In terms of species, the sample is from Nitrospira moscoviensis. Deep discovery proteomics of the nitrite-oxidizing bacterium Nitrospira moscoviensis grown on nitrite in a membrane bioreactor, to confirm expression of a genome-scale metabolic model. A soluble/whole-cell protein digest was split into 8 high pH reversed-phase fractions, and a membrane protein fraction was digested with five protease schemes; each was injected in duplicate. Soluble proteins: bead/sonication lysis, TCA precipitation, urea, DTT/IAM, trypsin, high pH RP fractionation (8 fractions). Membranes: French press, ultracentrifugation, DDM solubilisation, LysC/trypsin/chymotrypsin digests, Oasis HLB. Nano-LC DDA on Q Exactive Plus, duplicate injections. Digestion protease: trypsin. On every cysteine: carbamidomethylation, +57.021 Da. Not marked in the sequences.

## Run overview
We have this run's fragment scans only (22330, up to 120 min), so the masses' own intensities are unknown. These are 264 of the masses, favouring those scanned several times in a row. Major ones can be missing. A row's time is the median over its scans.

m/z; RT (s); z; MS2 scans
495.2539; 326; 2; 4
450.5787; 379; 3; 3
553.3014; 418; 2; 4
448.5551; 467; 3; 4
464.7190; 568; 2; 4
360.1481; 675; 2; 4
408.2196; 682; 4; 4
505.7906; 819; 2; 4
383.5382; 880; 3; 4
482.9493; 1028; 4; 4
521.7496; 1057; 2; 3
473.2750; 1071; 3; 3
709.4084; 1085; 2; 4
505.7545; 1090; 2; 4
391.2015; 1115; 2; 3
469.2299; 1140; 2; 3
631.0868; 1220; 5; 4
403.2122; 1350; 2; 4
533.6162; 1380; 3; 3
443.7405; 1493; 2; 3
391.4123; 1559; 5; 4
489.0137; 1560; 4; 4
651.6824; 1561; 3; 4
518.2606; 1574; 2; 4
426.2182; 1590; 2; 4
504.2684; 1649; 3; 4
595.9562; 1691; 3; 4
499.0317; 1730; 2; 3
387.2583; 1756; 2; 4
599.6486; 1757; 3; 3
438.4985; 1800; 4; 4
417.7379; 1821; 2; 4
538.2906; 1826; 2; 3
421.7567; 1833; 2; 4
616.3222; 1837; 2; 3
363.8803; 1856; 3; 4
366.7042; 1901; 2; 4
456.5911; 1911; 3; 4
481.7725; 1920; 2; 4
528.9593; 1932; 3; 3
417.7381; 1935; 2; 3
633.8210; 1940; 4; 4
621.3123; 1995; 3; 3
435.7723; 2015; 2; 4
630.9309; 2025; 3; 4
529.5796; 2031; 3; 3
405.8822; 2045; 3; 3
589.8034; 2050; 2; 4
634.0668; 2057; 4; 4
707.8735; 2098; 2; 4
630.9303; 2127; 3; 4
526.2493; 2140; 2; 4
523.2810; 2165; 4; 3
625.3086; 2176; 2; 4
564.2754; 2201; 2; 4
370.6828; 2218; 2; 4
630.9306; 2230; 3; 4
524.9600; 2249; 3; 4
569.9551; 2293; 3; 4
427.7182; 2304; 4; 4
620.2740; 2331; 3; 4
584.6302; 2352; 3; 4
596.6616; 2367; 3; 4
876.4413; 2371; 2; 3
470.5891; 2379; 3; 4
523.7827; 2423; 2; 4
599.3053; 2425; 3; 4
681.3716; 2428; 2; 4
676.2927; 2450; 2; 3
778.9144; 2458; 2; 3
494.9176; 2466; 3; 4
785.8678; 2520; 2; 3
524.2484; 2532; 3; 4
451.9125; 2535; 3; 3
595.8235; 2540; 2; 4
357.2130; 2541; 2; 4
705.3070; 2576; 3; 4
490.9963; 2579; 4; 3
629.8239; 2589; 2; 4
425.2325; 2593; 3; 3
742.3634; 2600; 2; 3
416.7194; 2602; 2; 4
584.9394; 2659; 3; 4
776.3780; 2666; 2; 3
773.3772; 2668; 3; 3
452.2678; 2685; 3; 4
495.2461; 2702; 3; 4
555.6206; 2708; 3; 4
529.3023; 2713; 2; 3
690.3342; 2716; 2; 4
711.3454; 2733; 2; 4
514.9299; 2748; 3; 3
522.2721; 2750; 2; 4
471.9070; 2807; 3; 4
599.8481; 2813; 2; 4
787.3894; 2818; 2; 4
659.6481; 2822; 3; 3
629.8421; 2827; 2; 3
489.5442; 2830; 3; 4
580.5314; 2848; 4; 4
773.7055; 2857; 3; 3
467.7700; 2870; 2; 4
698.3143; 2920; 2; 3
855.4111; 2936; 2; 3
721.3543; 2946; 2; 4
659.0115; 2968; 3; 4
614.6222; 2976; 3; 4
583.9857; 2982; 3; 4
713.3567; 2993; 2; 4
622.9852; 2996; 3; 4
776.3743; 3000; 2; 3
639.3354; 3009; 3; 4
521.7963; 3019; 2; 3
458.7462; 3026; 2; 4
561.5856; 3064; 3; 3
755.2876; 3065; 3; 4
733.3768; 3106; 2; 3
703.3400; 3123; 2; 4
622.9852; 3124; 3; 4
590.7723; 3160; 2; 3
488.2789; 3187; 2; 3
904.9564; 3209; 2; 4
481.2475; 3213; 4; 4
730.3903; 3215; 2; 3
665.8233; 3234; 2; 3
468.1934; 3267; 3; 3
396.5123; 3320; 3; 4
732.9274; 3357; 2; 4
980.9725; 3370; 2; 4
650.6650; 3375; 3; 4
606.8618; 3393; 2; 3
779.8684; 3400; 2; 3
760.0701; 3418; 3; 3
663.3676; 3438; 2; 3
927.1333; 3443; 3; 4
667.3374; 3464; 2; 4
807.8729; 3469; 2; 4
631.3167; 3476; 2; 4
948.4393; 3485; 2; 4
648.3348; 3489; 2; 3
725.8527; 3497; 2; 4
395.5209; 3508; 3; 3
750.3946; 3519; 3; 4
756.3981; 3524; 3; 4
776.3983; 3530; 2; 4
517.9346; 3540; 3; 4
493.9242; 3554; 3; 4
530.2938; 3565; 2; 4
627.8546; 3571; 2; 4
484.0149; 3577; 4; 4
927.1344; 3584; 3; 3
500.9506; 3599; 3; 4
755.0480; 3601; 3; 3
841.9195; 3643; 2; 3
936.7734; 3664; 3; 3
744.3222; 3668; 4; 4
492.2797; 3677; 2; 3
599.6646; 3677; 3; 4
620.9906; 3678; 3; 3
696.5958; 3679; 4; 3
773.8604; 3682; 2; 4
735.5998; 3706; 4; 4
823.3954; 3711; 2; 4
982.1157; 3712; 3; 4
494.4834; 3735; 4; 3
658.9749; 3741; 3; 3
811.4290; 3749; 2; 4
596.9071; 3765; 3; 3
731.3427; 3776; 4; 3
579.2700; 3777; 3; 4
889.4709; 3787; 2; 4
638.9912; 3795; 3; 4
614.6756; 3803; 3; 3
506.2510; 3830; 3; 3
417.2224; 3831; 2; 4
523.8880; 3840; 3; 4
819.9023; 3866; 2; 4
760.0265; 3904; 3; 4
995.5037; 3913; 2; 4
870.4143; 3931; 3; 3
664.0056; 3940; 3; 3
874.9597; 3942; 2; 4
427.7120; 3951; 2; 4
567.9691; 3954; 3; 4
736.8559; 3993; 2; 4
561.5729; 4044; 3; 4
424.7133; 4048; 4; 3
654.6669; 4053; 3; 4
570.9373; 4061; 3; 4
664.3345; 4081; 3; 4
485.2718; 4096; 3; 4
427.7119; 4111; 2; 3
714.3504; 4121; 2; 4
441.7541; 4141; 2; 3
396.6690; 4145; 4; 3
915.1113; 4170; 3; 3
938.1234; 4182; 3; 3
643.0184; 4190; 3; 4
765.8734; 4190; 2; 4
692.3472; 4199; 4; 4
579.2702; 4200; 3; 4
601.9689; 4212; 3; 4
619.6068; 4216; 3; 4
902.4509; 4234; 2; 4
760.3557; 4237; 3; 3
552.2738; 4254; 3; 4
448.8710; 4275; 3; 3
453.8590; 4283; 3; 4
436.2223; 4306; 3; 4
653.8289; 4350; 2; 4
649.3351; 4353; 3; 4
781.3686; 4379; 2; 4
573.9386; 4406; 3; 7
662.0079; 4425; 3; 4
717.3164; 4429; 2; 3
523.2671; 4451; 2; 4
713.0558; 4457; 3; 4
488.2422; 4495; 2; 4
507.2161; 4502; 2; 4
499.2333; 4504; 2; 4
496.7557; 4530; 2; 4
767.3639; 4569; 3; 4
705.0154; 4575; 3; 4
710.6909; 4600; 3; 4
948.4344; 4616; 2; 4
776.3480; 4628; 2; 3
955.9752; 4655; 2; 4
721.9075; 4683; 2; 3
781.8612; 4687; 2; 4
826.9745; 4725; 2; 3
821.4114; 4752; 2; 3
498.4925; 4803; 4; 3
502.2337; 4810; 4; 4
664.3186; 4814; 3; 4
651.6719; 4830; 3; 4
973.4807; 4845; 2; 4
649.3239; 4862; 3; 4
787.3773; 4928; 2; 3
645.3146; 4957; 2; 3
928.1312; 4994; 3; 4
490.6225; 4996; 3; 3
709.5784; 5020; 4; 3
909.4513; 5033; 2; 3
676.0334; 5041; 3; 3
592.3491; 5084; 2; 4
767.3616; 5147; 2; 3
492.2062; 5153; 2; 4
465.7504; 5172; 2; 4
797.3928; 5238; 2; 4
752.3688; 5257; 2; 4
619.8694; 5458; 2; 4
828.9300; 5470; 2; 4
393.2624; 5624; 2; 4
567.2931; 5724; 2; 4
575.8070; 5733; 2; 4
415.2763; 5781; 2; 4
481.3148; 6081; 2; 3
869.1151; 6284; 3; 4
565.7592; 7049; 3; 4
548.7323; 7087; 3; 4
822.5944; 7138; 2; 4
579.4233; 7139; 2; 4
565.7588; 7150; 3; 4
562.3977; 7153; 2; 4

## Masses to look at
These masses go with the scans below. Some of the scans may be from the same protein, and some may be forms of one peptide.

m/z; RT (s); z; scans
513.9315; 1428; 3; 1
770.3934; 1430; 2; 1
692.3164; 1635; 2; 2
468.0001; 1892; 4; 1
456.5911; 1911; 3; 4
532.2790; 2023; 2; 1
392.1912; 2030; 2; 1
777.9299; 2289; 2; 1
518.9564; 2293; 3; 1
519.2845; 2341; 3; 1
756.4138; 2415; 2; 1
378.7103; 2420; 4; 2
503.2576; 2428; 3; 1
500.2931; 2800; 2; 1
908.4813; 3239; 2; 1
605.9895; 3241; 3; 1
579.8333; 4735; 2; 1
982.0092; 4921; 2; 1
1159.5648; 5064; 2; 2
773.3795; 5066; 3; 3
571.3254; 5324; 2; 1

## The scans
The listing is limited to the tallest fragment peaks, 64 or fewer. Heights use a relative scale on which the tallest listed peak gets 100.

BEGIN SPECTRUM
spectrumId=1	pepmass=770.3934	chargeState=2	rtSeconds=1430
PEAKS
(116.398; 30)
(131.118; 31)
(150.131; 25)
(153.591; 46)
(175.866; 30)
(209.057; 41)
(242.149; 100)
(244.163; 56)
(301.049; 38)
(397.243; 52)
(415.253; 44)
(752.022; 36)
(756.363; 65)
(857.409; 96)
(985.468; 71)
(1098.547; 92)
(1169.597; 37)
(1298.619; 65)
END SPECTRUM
Suggested sequence: LQEALQTASSHAQR
Confidence in the match: 90%
Interpreted peaks:
242.149  b2
756.363  y7
857.409  y8
985.468  y9
1098.547  y10
1169.597  y11
1298.619  y12

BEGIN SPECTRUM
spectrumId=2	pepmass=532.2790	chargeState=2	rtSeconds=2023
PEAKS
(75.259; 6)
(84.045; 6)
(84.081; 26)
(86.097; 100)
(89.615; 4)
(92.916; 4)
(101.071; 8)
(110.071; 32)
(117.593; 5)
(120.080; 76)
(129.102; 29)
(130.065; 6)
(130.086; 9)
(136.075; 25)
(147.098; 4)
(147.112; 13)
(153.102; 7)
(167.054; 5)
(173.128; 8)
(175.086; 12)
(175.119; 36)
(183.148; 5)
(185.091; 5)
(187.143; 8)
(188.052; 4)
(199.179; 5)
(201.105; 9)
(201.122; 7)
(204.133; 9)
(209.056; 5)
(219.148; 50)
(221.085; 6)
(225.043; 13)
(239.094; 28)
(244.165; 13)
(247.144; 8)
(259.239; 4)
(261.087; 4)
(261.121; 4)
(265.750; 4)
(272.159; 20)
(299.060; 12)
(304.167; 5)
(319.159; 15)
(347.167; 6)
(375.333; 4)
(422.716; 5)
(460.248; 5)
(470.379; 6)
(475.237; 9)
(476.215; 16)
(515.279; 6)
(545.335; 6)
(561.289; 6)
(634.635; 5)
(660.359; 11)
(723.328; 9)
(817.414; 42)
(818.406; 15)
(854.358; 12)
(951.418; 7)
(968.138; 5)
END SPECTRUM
Suggested sequence: FVGAQTLGDR
Confidence in the match: 99%
Interpreted peaks:
84.045  immonium Q-NH3
86.097  immonium L/I
101.071  immonium Q
120.080  immonium F
175.119  y1
219.148  a2
247.144  b2
272.159  int. TLG
304.167  b3
347.167  y3
460.248  y4
561.289  y5
817.414  y8

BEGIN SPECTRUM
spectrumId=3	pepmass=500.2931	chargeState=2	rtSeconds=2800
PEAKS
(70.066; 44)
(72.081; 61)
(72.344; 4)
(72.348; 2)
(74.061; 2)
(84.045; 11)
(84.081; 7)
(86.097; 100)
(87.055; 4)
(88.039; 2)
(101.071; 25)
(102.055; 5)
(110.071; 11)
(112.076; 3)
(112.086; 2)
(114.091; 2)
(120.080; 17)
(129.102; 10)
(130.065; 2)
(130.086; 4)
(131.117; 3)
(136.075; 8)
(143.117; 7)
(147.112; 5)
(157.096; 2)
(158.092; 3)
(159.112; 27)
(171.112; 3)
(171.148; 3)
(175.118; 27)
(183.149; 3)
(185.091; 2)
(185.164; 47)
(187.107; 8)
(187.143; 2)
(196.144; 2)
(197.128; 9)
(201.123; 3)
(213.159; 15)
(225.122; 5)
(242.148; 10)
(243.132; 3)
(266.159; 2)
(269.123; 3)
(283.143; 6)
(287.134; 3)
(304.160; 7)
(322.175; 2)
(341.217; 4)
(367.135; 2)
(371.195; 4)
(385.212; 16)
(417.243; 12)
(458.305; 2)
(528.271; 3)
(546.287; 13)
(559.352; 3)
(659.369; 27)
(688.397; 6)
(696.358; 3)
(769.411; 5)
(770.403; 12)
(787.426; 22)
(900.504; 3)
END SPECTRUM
Suggested sequence: VLQLEIER
Confidence in the match: 99%
Interpreted peaks:
72.081  immonium V
84.045  immonium E-H2O
86.097  immonium L/I
101.071  immonium Q
102.055  immonium E
112.086  immonium R-NH3
158.092  y1-NH3
175.118  y1
185.164  a2
213.159  b2
225.122  int. LE-H2O
242.148  int. LQ
243.132  int. LE
287.134  y2-NH3
304.160  y2
341.217  b3
385.212  y6-H2O++
417.243  y3
528.271  y4-H2O
546.287  y4
659.369  y5
769.411  y6-H2O
770.403  y6-NH3
787.426  y6
900.504  y7

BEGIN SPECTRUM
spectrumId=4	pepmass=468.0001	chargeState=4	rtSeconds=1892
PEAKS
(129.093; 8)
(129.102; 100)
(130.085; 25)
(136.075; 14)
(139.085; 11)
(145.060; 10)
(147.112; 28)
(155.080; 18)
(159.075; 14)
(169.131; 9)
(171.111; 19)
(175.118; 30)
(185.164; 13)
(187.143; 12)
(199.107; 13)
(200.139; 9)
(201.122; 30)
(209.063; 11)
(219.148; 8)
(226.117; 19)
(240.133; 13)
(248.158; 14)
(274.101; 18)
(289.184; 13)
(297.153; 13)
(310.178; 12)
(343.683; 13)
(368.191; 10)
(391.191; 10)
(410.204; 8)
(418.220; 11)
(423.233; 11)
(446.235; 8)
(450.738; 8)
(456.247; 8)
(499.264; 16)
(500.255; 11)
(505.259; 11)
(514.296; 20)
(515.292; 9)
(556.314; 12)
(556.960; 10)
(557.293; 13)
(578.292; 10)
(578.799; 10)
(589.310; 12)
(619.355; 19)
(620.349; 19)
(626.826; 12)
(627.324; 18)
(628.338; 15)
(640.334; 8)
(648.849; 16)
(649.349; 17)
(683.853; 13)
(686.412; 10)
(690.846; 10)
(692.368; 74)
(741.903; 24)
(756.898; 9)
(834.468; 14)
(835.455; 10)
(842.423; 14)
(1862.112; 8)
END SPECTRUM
Suggested sequence: TGDIVSGQIRPPKESER
Confidence in the match: 99%
Interpreted peaks:
159.075  b2
175.118  y1
274.101  b3
391.191  y3
556.314  y9++
620.349  y10++
640.334  y11-NH3++
648.849  y11++
649.349  y11++ isotope
683.853  y12-NH3++
692.368  y12++
741.903  y13++
842.423  y7

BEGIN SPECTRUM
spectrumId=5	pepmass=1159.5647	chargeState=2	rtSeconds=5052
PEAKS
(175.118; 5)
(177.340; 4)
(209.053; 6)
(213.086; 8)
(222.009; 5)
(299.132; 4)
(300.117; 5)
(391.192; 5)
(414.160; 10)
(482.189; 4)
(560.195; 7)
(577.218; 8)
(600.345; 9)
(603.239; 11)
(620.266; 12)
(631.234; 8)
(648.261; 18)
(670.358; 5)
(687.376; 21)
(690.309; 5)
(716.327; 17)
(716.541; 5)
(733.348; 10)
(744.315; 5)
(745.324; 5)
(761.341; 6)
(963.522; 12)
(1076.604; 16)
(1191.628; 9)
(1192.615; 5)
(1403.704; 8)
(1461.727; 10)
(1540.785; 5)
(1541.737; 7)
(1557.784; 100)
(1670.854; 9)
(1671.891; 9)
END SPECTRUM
Suggested sequence: APDSNYLPGPDDIYISPSQIR
Confidence in the match: 90%
Interpreted peaks:
175.118  y1
213.086  int. PD
300.117  int. PDS
414.160  int. PDSN
482.189  int. PGPDD
600.345  y5
620.266  a6
631.234  b6-NH3
648.261  b6
687.376  y6
690.309  int. PDSNYL
733.348  a7
744.315  b7-NH3
761.341  b7
963.522  y8
1076.604  y9
1191.628  y10
1403.704  y12
1557.784  y14
1670.854  y15

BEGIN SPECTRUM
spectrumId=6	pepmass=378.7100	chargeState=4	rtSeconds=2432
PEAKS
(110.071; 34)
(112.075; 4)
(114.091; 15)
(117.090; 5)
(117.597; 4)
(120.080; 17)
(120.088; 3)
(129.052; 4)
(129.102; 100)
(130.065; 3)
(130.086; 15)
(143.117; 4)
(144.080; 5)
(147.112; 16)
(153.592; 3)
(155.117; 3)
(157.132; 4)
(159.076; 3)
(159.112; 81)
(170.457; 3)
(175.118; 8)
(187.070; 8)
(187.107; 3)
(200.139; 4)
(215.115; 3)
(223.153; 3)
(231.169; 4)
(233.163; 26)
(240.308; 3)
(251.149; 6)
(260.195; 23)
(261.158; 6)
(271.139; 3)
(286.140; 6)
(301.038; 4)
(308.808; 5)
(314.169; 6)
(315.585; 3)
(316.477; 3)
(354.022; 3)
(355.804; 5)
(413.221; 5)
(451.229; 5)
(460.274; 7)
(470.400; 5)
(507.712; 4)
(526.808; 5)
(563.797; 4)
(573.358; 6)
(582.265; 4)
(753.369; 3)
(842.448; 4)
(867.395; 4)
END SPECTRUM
Suggested sequence: SVAKGEVMHLAELK
Confidence in the match: 90%
Interpreted peaks:
110.071  immonium H
129.102  y1-H2O
130.086  y1-NH3
147.112  y1
159.112  a2
187.107  b2
260.195  y2
286.140  int. GEV
314.169  int. LAE
451.229  int. HLAE
460.274  y4
563.797  y10++
573.358  y5

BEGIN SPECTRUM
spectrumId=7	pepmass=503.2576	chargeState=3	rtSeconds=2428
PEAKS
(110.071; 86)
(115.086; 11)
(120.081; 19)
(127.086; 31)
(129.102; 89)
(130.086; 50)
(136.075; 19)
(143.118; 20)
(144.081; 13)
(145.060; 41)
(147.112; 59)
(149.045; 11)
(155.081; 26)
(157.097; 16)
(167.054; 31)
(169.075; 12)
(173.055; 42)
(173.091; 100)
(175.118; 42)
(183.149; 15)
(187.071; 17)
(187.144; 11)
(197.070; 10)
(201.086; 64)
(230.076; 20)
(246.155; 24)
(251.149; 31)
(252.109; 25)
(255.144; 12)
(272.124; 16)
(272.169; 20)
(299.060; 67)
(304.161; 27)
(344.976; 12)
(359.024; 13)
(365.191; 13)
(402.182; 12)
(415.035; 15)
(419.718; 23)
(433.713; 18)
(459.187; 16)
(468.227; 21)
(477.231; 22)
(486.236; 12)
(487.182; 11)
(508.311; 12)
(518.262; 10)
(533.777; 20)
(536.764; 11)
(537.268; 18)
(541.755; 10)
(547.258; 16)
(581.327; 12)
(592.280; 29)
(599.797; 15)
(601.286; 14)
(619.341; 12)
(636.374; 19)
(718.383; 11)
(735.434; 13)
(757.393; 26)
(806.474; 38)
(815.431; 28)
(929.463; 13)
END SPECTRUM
Suggested sequence: none found

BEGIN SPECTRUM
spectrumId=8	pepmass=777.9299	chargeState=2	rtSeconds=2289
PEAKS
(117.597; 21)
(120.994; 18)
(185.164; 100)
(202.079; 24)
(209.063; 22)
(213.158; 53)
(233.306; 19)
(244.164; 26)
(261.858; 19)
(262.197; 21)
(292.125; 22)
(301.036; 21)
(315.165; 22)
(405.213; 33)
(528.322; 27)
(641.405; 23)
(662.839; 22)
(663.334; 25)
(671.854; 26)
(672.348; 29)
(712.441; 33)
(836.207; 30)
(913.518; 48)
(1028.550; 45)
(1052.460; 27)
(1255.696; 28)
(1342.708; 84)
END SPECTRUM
Suggested sequence: VLSGGLDSNALQRPK
Confidence in the match: 99%
Interpreted peaks:
185.164  a2
202.079  int. SN
213.158  b2
244.164  y2
315.165  int. LSGG
528.322  y4
641.405  y5
663.334  y13-NH3++
671.854  y13++
712.441  y6
913.518  y8
1028.550  y9
1342.708  y13

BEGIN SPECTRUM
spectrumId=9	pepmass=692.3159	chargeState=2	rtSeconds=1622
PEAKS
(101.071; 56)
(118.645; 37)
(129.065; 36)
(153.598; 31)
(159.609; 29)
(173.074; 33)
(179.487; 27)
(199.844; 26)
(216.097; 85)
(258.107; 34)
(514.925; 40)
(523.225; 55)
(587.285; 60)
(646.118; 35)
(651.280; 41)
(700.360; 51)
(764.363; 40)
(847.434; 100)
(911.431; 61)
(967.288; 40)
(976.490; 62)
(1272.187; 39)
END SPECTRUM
Suggested sequence: TNQEFLQSM(+15.99)NR
Confidence in the match: 99%
Interpreted peaks:
101.071  immonium Q
216.097  b2
523.225  y4
587.285  y5-CH4SO
651.280  y5
764.363  y6
847.434  y7-CH4SO
911.431  y7

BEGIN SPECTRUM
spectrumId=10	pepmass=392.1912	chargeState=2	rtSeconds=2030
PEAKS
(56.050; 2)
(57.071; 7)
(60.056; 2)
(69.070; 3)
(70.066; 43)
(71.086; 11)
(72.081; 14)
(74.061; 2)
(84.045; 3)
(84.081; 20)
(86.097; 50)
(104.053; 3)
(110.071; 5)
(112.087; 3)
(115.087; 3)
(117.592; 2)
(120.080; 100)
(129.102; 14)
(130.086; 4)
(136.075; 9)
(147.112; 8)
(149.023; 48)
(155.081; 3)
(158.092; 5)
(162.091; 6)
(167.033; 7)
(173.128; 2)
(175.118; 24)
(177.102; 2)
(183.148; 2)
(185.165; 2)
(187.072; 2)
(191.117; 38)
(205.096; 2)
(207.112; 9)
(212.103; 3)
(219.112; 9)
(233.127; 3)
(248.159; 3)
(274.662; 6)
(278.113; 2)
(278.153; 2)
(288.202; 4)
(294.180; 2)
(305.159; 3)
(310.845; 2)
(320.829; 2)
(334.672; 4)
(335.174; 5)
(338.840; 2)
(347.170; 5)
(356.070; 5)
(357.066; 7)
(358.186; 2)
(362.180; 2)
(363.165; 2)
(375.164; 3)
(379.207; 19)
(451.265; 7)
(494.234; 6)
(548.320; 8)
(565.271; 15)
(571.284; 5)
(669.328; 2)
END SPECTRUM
Suggested sequence: AFADGFR
Confidence in the match: 90%
Interpreted peaks:
112.087  immonium R-NH3
120.080  immonium F
158.092  y1-NH3
175.118  y1
191.117  a2
219.112  b2
305.159  y2-NH3
362.180  y3-NH3
379.207  y3
494.234  y4
565.271  y5

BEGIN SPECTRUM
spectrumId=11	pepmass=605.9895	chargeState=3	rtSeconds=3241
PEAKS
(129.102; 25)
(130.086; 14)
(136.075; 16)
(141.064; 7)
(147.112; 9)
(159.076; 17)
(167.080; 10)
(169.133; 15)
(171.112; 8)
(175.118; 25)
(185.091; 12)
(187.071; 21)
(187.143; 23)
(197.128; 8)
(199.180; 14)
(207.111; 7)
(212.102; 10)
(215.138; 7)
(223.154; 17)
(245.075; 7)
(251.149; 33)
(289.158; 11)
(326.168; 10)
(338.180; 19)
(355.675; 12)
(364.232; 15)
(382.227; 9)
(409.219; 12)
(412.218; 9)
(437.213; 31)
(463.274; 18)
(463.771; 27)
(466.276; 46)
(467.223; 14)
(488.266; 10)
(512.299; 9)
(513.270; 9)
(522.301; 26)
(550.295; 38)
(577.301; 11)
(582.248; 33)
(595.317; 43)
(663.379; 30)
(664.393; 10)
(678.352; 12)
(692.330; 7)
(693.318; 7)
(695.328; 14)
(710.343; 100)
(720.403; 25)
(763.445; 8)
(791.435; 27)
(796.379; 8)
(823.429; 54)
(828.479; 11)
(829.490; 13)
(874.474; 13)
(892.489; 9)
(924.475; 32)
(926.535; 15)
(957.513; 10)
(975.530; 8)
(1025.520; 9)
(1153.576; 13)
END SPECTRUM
Suggested sequence: GELHLIGATTLDEYRK
Confidence in the match: 99%
Interpreted peaks:
129.102  y1-H2O
130.086  y1-NH3
136.075  immonium Y
147.112  y1
159.076  a2
171.112  int. IG
187.071  b2
187.143  int. TL-CO
197.128  int. TL-H2O
215.138  int. TL
223.154  int. LH-CO
245.075  int. DE
251.149  int. LH
289.158  y4-H2O++
355.675  y5++
364.232  int. LHL
409.219  a4
412.218  y6++
437.213  b4
466.276  y3
488.266  b10-H2O++
513.270  y8++
522.301  a5
550.295  b5
577.301  y10++
595.317  y4
663.379  b6
692.330  y5-H2O
693.318  y5-NH3
710.343  y5
720.403  b7
763.445  a8
791.435  b8
823.429  y6
874.474  b9-H2O
892.489  b9
924.475  y7
975.530  b10-H2O
1025.520  y8
1153.576  y10

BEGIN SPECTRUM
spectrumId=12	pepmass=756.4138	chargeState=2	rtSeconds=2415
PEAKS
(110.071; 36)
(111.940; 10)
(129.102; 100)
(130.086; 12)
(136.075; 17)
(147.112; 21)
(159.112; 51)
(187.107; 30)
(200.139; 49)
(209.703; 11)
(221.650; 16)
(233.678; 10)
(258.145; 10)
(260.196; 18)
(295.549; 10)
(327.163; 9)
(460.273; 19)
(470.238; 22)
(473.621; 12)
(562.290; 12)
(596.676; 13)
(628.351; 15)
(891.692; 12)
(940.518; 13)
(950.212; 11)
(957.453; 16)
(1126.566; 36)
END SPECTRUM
Same neutral mass as scan 6, at another charge and at about the same time. The peaks in common include that scan's b2, y1, y2 and y4.
Suggested sequence: SVAKGEVMHLAELK
Confidence in the match: 99%
Interpreted peaks:
110.071  immonium H
129.102  y1-H2O
130.086  y1-NH3
147.112  y1
159.112  a2
187.107  b2
200.139  int. AK
258.145  b3
260.196  y2
460.273  y4
470.238  b9++
562.290  b11++
940.518  y8
1126.566  y10

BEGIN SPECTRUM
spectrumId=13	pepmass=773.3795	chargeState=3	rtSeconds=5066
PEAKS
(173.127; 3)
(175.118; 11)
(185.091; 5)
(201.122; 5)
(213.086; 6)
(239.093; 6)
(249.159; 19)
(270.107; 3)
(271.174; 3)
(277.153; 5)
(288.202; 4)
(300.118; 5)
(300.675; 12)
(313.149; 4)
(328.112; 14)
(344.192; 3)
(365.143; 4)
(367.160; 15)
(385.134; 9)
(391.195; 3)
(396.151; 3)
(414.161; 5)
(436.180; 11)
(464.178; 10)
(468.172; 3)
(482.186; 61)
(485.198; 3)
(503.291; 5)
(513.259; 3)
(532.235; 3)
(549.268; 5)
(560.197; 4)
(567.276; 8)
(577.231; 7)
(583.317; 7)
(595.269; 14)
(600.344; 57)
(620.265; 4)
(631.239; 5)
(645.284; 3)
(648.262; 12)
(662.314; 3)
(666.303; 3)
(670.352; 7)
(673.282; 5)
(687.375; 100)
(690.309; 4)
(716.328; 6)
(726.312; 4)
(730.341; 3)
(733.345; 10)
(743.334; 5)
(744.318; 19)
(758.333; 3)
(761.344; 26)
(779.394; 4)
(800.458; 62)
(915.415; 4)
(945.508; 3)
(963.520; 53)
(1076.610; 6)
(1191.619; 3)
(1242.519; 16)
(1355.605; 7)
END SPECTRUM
The same neutral mass as scan 5, in a different charge state and at about the same time. Shared peaks include that scan's b6, b7, y1, y5, y6, y8 and y9.
Suggested sequence: APDSNYLPGPDDIYISPSQIR
Confidence in the match: 99%
Interpreted peaks:
173.127  int. IS-CO
175.118  y1
185.091  int. SP
201.122  int. IS
213.086  int. PD
249.159  int. YL-CO
270.107  int. GPD
271.174  y2-NH3
277.153  int. YL
288.202  y2
300.118  int. PDS
300.675  y5++
313.149  int. PSQ
328.112  int. PDD
344.192  y6++
365.143  int. SNY
367.160  int. PGPD
385.134  int. GPDD
391.195  int. NYL
414.161  int. PDSN
468.172  b5-NH3
482.186  int. PGPDD
485.198  b5
503.291  y4
583.317  y5-NH3
595.269  int. PGPDDI
600.344  y5
620.265  a6
631.239  b6-NH3
648.262  b6
670.352  y6-NH3
687.375  y6
690.309  int. PDSNYL
733.345  a7
743.334  b7-H2O
744.318  b7-NH3
761.344  b7
779.394  y14++
800.458  y7
915.415  b9
945.508  y8-H2O
963.520  y8
1076.610  y9
1242.519  b12
1355.605  b13

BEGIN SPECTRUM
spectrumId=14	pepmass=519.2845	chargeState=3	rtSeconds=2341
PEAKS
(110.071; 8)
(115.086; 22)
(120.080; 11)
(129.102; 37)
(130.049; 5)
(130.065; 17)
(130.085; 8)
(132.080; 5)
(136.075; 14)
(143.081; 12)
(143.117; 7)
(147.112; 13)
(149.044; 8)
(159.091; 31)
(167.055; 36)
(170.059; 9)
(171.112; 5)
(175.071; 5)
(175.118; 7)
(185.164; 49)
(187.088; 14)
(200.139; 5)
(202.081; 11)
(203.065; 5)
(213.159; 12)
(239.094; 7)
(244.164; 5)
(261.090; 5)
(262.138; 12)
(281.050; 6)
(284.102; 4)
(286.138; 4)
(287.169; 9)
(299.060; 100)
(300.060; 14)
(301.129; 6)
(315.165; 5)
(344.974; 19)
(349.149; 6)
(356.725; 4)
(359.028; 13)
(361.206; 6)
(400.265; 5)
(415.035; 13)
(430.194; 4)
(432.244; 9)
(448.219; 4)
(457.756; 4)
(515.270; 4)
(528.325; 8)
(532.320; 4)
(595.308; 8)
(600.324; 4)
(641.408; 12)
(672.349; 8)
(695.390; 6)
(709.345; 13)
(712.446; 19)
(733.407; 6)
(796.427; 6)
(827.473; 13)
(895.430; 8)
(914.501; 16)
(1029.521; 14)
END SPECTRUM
Relative to scan 8, the neutral mass is about 0.99 Da heavier. The peaks in common include that scan's b2, y2, y4, y5 and y6. Shifted by that mass, divided by the ion's charge: that scan's y8 to 914.501, y9 to 1029.521, y13++ to 672.349.
Suggested sequence: VLSGGLDSN(+0.98)ALQRPK
Confidence in the match: 99%
Interpreted peaks:
129.102  y1-H2O
130.085  y1-NH3
147.112  y1
185.164  a2
202.081  int. SGG
213.159  b2
244.164  y2
286.138  int. GLD
315.165  int. LSGG
356.725  y6++
400.265  y3
457.756  y8++
515.270  y9++
528.325  y4
600.324  y11++
641.408  y5
672.349  y13++
712.446  y6
827.473  y7
914.501  y8
1029.521  y9

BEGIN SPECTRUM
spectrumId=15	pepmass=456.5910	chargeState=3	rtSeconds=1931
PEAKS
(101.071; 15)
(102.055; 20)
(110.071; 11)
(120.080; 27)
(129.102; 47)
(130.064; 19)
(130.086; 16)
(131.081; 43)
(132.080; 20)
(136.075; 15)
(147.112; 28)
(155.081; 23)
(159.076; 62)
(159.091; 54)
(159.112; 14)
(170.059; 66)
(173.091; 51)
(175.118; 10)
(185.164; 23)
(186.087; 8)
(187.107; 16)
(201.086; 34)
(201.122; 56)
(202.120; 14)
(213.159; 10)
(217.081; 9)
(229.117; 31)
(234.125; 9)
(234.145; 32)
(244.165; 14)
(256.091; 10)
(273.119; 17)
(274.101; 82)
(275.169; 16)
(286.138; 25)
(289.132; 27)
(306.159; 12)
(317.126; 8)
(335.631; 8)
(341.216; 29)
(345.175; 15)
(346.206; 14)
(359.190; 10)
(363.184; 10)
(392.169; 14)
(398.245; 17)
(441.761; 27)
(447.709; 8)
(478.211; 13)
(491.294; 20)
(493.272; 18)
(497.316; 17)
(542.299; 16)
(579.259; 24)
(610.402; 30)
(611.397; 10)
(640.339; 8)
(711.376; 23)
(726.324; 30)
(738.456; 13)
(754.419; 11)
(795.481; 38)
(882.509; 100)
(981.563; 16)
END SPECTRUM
Relative to scan 4, the neutral mass is about 501.22 Da lighter. Recurring here: scan 4's b2 and b3. Moved by the same mass, divided by the ion's charge: scan 4's y11++ to 398.245 (y7++ here), y12++ to 441.761 (y8++ here), y13++ to 491.294 (y9++ here).
Suggested sequence: TGDIVSGQIRPPK
Confidence in the match: 99%
Interpreted peaks:
101.071  immonium Q
129.102  y1-H2O
130.086  y1-NH3
131.081  a2
147.112  y1
159.076  b2
244.165  y2
256.091  b3-H2O
273.119  int. SGQ
274.101  b3
286.138  int. GDI
341.216  y3
398.245  y7++
441.761  y8++
491.294  y9++
497.316  y4
610.402  y5
738.456  y6
795.481  y7
882.509  y8

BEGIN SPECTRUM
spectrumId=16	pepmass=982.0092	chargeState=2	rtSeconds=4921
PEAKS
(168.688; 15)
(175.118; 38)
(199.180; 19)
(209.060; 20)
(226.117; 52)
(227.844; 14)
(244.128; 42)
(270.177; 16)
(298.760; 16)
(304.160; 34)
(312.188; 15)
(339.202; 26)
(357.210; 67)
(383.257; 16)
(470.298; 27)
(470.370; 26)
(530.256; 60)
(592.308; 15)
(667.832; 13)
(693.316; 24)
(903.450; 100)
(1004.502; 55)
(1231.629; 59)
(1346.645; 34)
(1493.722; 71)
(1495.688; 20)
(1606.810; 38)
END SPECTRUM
Suggested sequence: DKILFDNLTPLYPEER
Confidence in the match: 99%
Interpreted peaks:
175.118  y1
226.117  b2-H2O
244.128  b2
304.160  y2
312.188  int. LTP
339.202  b3-H2O
357.210  b3
470.298  b4
530.256  y4
693.316  y5
903.450  y7
1004.502  y8
1231.629  y10
1346.645  y11
1493.722  y12
1606.810  y13

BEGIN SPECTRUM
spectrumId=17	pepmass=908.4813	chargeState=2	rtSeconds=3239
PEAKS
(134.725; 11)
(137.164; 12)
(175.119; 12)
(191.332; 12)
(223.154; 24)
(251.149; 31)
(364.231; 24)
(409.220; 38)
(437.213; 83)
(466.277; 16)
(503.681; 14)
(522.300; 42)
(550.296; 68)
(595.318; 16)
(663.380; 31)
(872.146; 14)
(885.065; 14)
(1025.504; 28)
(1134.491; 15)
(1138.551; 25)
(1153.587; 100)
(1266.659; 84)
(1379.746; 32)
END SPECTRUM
The same neutral mass as scan 11, in a different charge state and at about the same time. Shared peaks include that scan's b4, b5, b6, y3, y4 and y10.
Suggested sequence: GELHLIGATTLDEYRK
Confidence in the match: 90%
Interpreted peaks:
223.154  int. LH-CO
251.149  int. LH
364.231  int. LHL
409.220  a4
437.213  b4
466.277  y3
522.300  a5
550.296  b5
595.318  y4
663.380  b6
1153.587  y10
1266.659  y11
1379.746  y12

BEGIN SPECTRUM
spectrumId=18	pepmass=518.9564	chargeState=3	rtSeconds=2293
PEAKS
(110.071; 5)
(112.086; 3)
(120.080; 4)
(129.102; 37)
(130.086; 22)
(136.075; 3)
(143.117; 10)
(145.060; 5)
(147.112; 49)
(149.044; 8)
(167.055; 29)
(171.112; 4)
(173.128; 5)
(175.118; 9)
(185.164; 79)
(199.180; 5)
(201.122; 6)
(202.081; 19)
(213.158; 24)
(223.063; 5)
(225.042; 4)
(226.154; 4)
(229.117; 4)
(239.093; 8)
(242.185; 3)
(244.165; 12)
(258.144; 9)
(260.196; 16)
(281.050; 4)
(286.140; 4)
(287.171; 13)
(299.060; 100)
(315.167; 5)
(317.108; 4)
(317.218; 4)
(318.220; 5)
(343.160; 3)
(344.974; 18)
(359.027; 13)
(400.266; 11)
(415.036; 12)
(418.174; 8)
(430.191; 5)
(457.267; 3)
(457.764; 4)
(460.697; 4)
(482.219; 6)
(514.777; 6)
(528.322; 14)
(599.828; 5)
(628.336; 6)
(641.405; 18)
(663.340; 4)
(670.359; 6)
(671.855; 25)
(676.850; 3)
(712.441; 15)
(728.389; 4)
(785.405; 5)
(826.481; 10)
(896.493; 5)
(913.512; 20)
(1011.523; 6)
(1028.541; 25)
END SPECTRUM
The same neutral mass as scan 8, at another charge and at about the same time. The peaks in common include that scan's b2, y2, y4, y5, y6, y8, y9 and y13++.
Suggested sequence: VLSGGLDSNALQRPK
Confidence in the match: 99%
Interpreted peaks:
112.086  immonium R-NH3
129.102  y1-H2O
130.086  y1-NH3
143.117  int. GL-CO
145.060  int. SG
147.112  y1
171.112  int. GL
173.128  int. LS-CO
185.164  a2
201.122  int. LS
202.081  int. SN
213.158  b2
226.154  y2-H2O
229.117  int. LD
244.165  y2
258.144  int. LSG
286.140  int. GLD
315.167  int. LSGG
317.108  int. DSN
343.160  int. GGLD
400.266  y3
430.191  int. LDSN
457.267  y8++
514.777  y9++
528.322  y4
599.828  y11++
628.336  y12++
641.405  y5
663.340  y13-NH3++
671.855  y13++
712.441  y6
728.389  y14++
826.481  y7
896.493  y8-NH3
913.512  y8
1011.523  y9-NH3
1028.541  y9

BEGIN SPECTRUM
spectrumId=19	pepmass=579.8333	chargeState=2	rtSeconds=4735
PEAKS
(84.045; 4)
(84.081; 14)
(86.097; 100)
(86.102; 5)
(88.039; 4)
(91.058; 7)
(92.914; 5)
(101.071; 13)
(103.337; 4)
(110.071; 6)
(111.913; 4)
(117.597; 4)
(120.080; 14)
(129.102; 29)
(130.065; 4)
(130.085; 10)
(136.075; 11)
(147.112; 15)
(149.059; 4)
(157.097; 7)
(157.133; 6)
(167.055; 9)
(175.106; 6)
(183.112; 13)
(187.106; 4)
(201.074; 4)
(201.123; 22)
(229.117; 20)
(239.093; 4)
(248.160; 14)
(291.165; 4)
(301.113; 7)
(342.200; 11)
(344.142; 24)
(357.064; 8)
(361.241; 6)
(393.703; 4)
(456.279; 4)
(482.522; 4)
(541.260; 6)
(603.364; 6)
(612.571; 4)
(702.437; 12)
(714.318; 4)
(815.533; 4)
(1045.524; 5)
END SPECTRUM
Suggested sequence: LDDIVELITK
Confidence in the match: 99%
Interpreted peaks:
84.045  immonium E-H2O
84.081  immonium K-NH3
86.097  immonium L/I
88.039  immonium D
129.102  y1-H2O
130.085  y1-NH3
147.112  y1
201.123  a2
229.117  b2
248.160  y2
342.200  int. IVE
344.142  b3
361.241  y3
603.364  y5
702.437  y6
815.533  y7

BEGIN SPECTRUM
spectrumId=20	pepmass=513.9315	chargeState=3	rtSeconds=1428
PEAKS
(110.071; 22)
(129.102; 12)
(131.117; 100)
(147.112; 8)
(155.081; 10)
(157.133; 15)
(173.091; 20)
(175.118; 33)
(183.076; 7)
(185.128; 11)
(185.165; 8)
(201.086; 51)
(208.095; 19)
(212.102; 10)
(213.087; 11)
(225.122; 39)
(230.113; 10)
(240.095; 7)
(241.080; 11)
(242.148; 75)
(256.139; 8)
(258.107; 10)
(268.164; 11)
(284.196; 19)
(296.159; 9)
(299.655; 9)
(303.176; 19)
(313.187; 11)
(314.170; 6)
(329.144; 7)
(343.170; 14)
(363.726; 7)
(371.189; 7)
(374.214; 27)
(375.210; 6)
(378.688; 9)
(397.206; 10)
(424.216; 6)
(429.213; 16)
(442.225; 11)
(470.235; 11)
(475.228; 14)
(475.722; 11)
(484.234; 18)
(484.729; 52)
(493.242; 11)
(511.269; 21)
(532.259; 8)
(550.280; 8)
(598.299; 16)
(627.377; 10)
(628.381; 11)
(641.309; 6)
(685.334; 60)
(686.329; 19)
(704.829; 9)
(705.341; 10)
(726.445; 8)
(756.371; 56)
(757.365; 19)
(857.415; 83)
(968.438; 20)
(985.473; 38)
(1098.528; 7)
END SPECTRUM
Same neutral mass as scan 1, at another charge and at about the same time. The peaks in common include that scan's b2, y7, y8 and y9.
Suggested sequence: LQEALQTASSHAQR
Confidence in the match: 99%
Interpreted peaks:
110.071  immonium H
155.081  int. TA-H2O
157.133  int. AL-CO
173.091  int. TA
175.118  y1
183.076  int. EA-H2O
185.128  int. AL
201.086  int. EA
212.102  int. QT-H2O
225.122  b2-NH3
230.113  int. QT
240.095  int. QE-H2O
242.148  b2
256.139  y4++
258.107  int. QE
296.159  int. EAL-H2O
299.655  y5++
303.176  y2
313.187  int. ALQ
314.170  int. EAL
329.144  int. QEA
343.170  y6++
371.189  b3
374.214  y3
378.688  y7++
424.216  b4-H2O
429.213  y8++
442.225  b4
484.234  y9-H2O++
484.729  y9-NH3++
493.242  y9++
511.269  y4
598.299  y5
641.309  y12-NH3++
685.334  y6
705.341  y13-NH3++
756.371  y7
857.415  y8
968.438  y9-NH3
985.473  y9

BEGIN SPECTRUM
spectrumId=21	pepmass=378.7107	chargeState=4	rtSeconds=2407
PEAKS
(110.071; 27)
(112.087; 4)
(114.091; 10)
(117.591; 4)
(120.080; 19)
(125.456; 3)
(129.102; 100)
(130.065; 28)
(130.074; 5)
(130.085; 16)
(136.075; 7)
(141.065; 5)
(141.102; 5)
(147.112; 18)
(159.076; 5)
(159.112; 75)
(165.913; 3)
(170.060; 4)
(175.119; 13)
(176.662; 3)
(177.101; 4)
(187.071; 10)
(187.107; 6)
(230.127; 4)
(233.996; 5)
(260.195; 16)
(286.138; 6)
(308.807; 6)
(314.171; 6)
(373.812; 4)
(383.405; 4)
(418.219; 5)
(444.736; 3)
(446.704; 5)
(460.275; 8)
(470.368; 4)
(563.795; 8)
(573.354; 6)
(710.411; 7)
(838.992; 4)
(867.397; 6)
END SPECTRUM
The same neutral mass as scan 12, in a different charge state and at about the same time. Shared peaks include scan 12's b2, y1, y2 and y4.
Suggested sequence: SVAKGEVMHLAELK
Confidence in the match: 99%
Interpreted peaks:
110.071  immonium H
129.102  y1-H2O
130.085  y1-NH3
147.112  y1
159.112  a2
187.107  b2
260.195  y2
286.138  int. GEV
314.171  int. LAE
418.219  b12+++
460.275  y4
563.795  y10++
573.354  y5
710.411  y6

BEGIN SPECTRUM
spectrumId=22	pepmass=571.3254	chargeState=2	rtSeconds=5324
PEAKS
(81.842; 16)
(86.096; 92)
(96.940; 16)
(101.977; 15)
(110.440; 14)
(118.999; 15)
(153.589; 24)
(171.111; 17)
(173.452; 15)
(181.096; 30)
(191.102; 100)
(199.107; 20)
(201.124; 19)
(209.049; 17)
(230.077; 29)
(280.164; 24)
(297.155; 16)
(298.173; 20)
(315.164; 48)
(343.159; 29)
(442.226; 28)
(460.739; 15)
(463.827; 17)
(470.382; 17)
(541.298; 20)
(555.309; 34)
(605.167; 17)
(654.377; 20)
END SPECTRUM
Suggested sequence: N(+0.98)GGIVIVPTVTA
Confidence in the match: 95%
Interpreted peaks:
86.096  immonium L/I
171.111  int. GI
181.096  int. PT-H2O
191.102  y2
199.107  int. PT
201.124  int. TV
230.077  b3
280.164  int. VPT-H2O
298.173  int. VPT
315.164  a4
343.159  b4
442.226  b5
555.309  b6
654.377  b7

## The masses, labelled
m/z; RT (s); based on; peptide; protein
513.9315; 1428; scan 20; LQEALQTASSHAQR; clpB
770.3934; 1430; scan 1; LQEALQTASSHAQR; clpB
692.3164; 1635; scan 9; TNQEFLQSM(+15.99)NR; rho
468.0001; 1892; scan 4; TGDIVSGQIRPPKESER; rho
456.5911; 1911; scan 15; TGDIVSGQIRPPK; rho
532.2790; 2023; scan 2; FVGAQTLGDR; Putative site-specific recombinase transmembrane protein (A0A0K2G9Y1)
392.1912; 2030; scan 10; AFADGFR; Putative site-specific recombinase transmembrane protein (A0A0K2G9Y1)
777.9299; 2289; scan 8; VLSGGLDSNALQRPK; rho
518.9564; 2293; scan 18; VLSGGLDSNALQRPK; rho
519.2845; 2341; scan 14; VLSGGLDSN(+0.98)ALQRPK; rho
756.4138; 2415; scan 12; SVAKGEVMHLAELK; rho
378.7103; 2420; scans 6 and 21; SVAKGEVMHLAELK; rho
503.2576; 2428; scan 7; unlabelled; -
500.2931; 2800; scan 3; VLQLEIER; clpB
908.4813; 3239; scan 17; GELHLIGATTLDEYRK; clpB
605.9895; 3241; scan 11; GELHLIGATTLDEYRK; clpB
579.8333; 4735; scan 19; LDDIVELITK; Putative site-specific recombinase transmembrane protein (A0A0K2G9Y1)
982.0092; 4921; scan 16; DKILFDNLTPLYPEER; rho
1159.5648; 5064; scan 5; APDSNYLPGPDDIYISPSQIR; rho
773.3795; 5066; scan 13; APDSNYLPGPDDIYISPSQIR; rho
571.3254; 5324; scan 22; N(+0.98)GGIVIVPTVTA; clpB

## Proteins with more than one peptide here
- Scans 1, 3, 11, 17, 20 and 22: 4 peptides of Chaperone protein ClpB (clpB, A0A0K2GCG7). These scans cover residues 10-23, 305-320, 418-425 and 854-865 of its 865 residues.
- Scans 2, 10 and 19: 3 peptides of Putative site-specific recombinase transmembrane protein (NITMOv2_1330, A0A0K2G9Y1). These scans cover residues 48-57, 205-211 and 460-469 of its 714 residues.
- Scans 4, 5, 6, 8, 9, 12, 13, 14, 15, 16, 18 and 21: 7 peptides of Transcription termination factor Rho (rho, A0A0K2G8R5). These scans cover residues 2-15, 75-95, 101-117, 137-152, 289-303 and 413-423 of its 423 residues.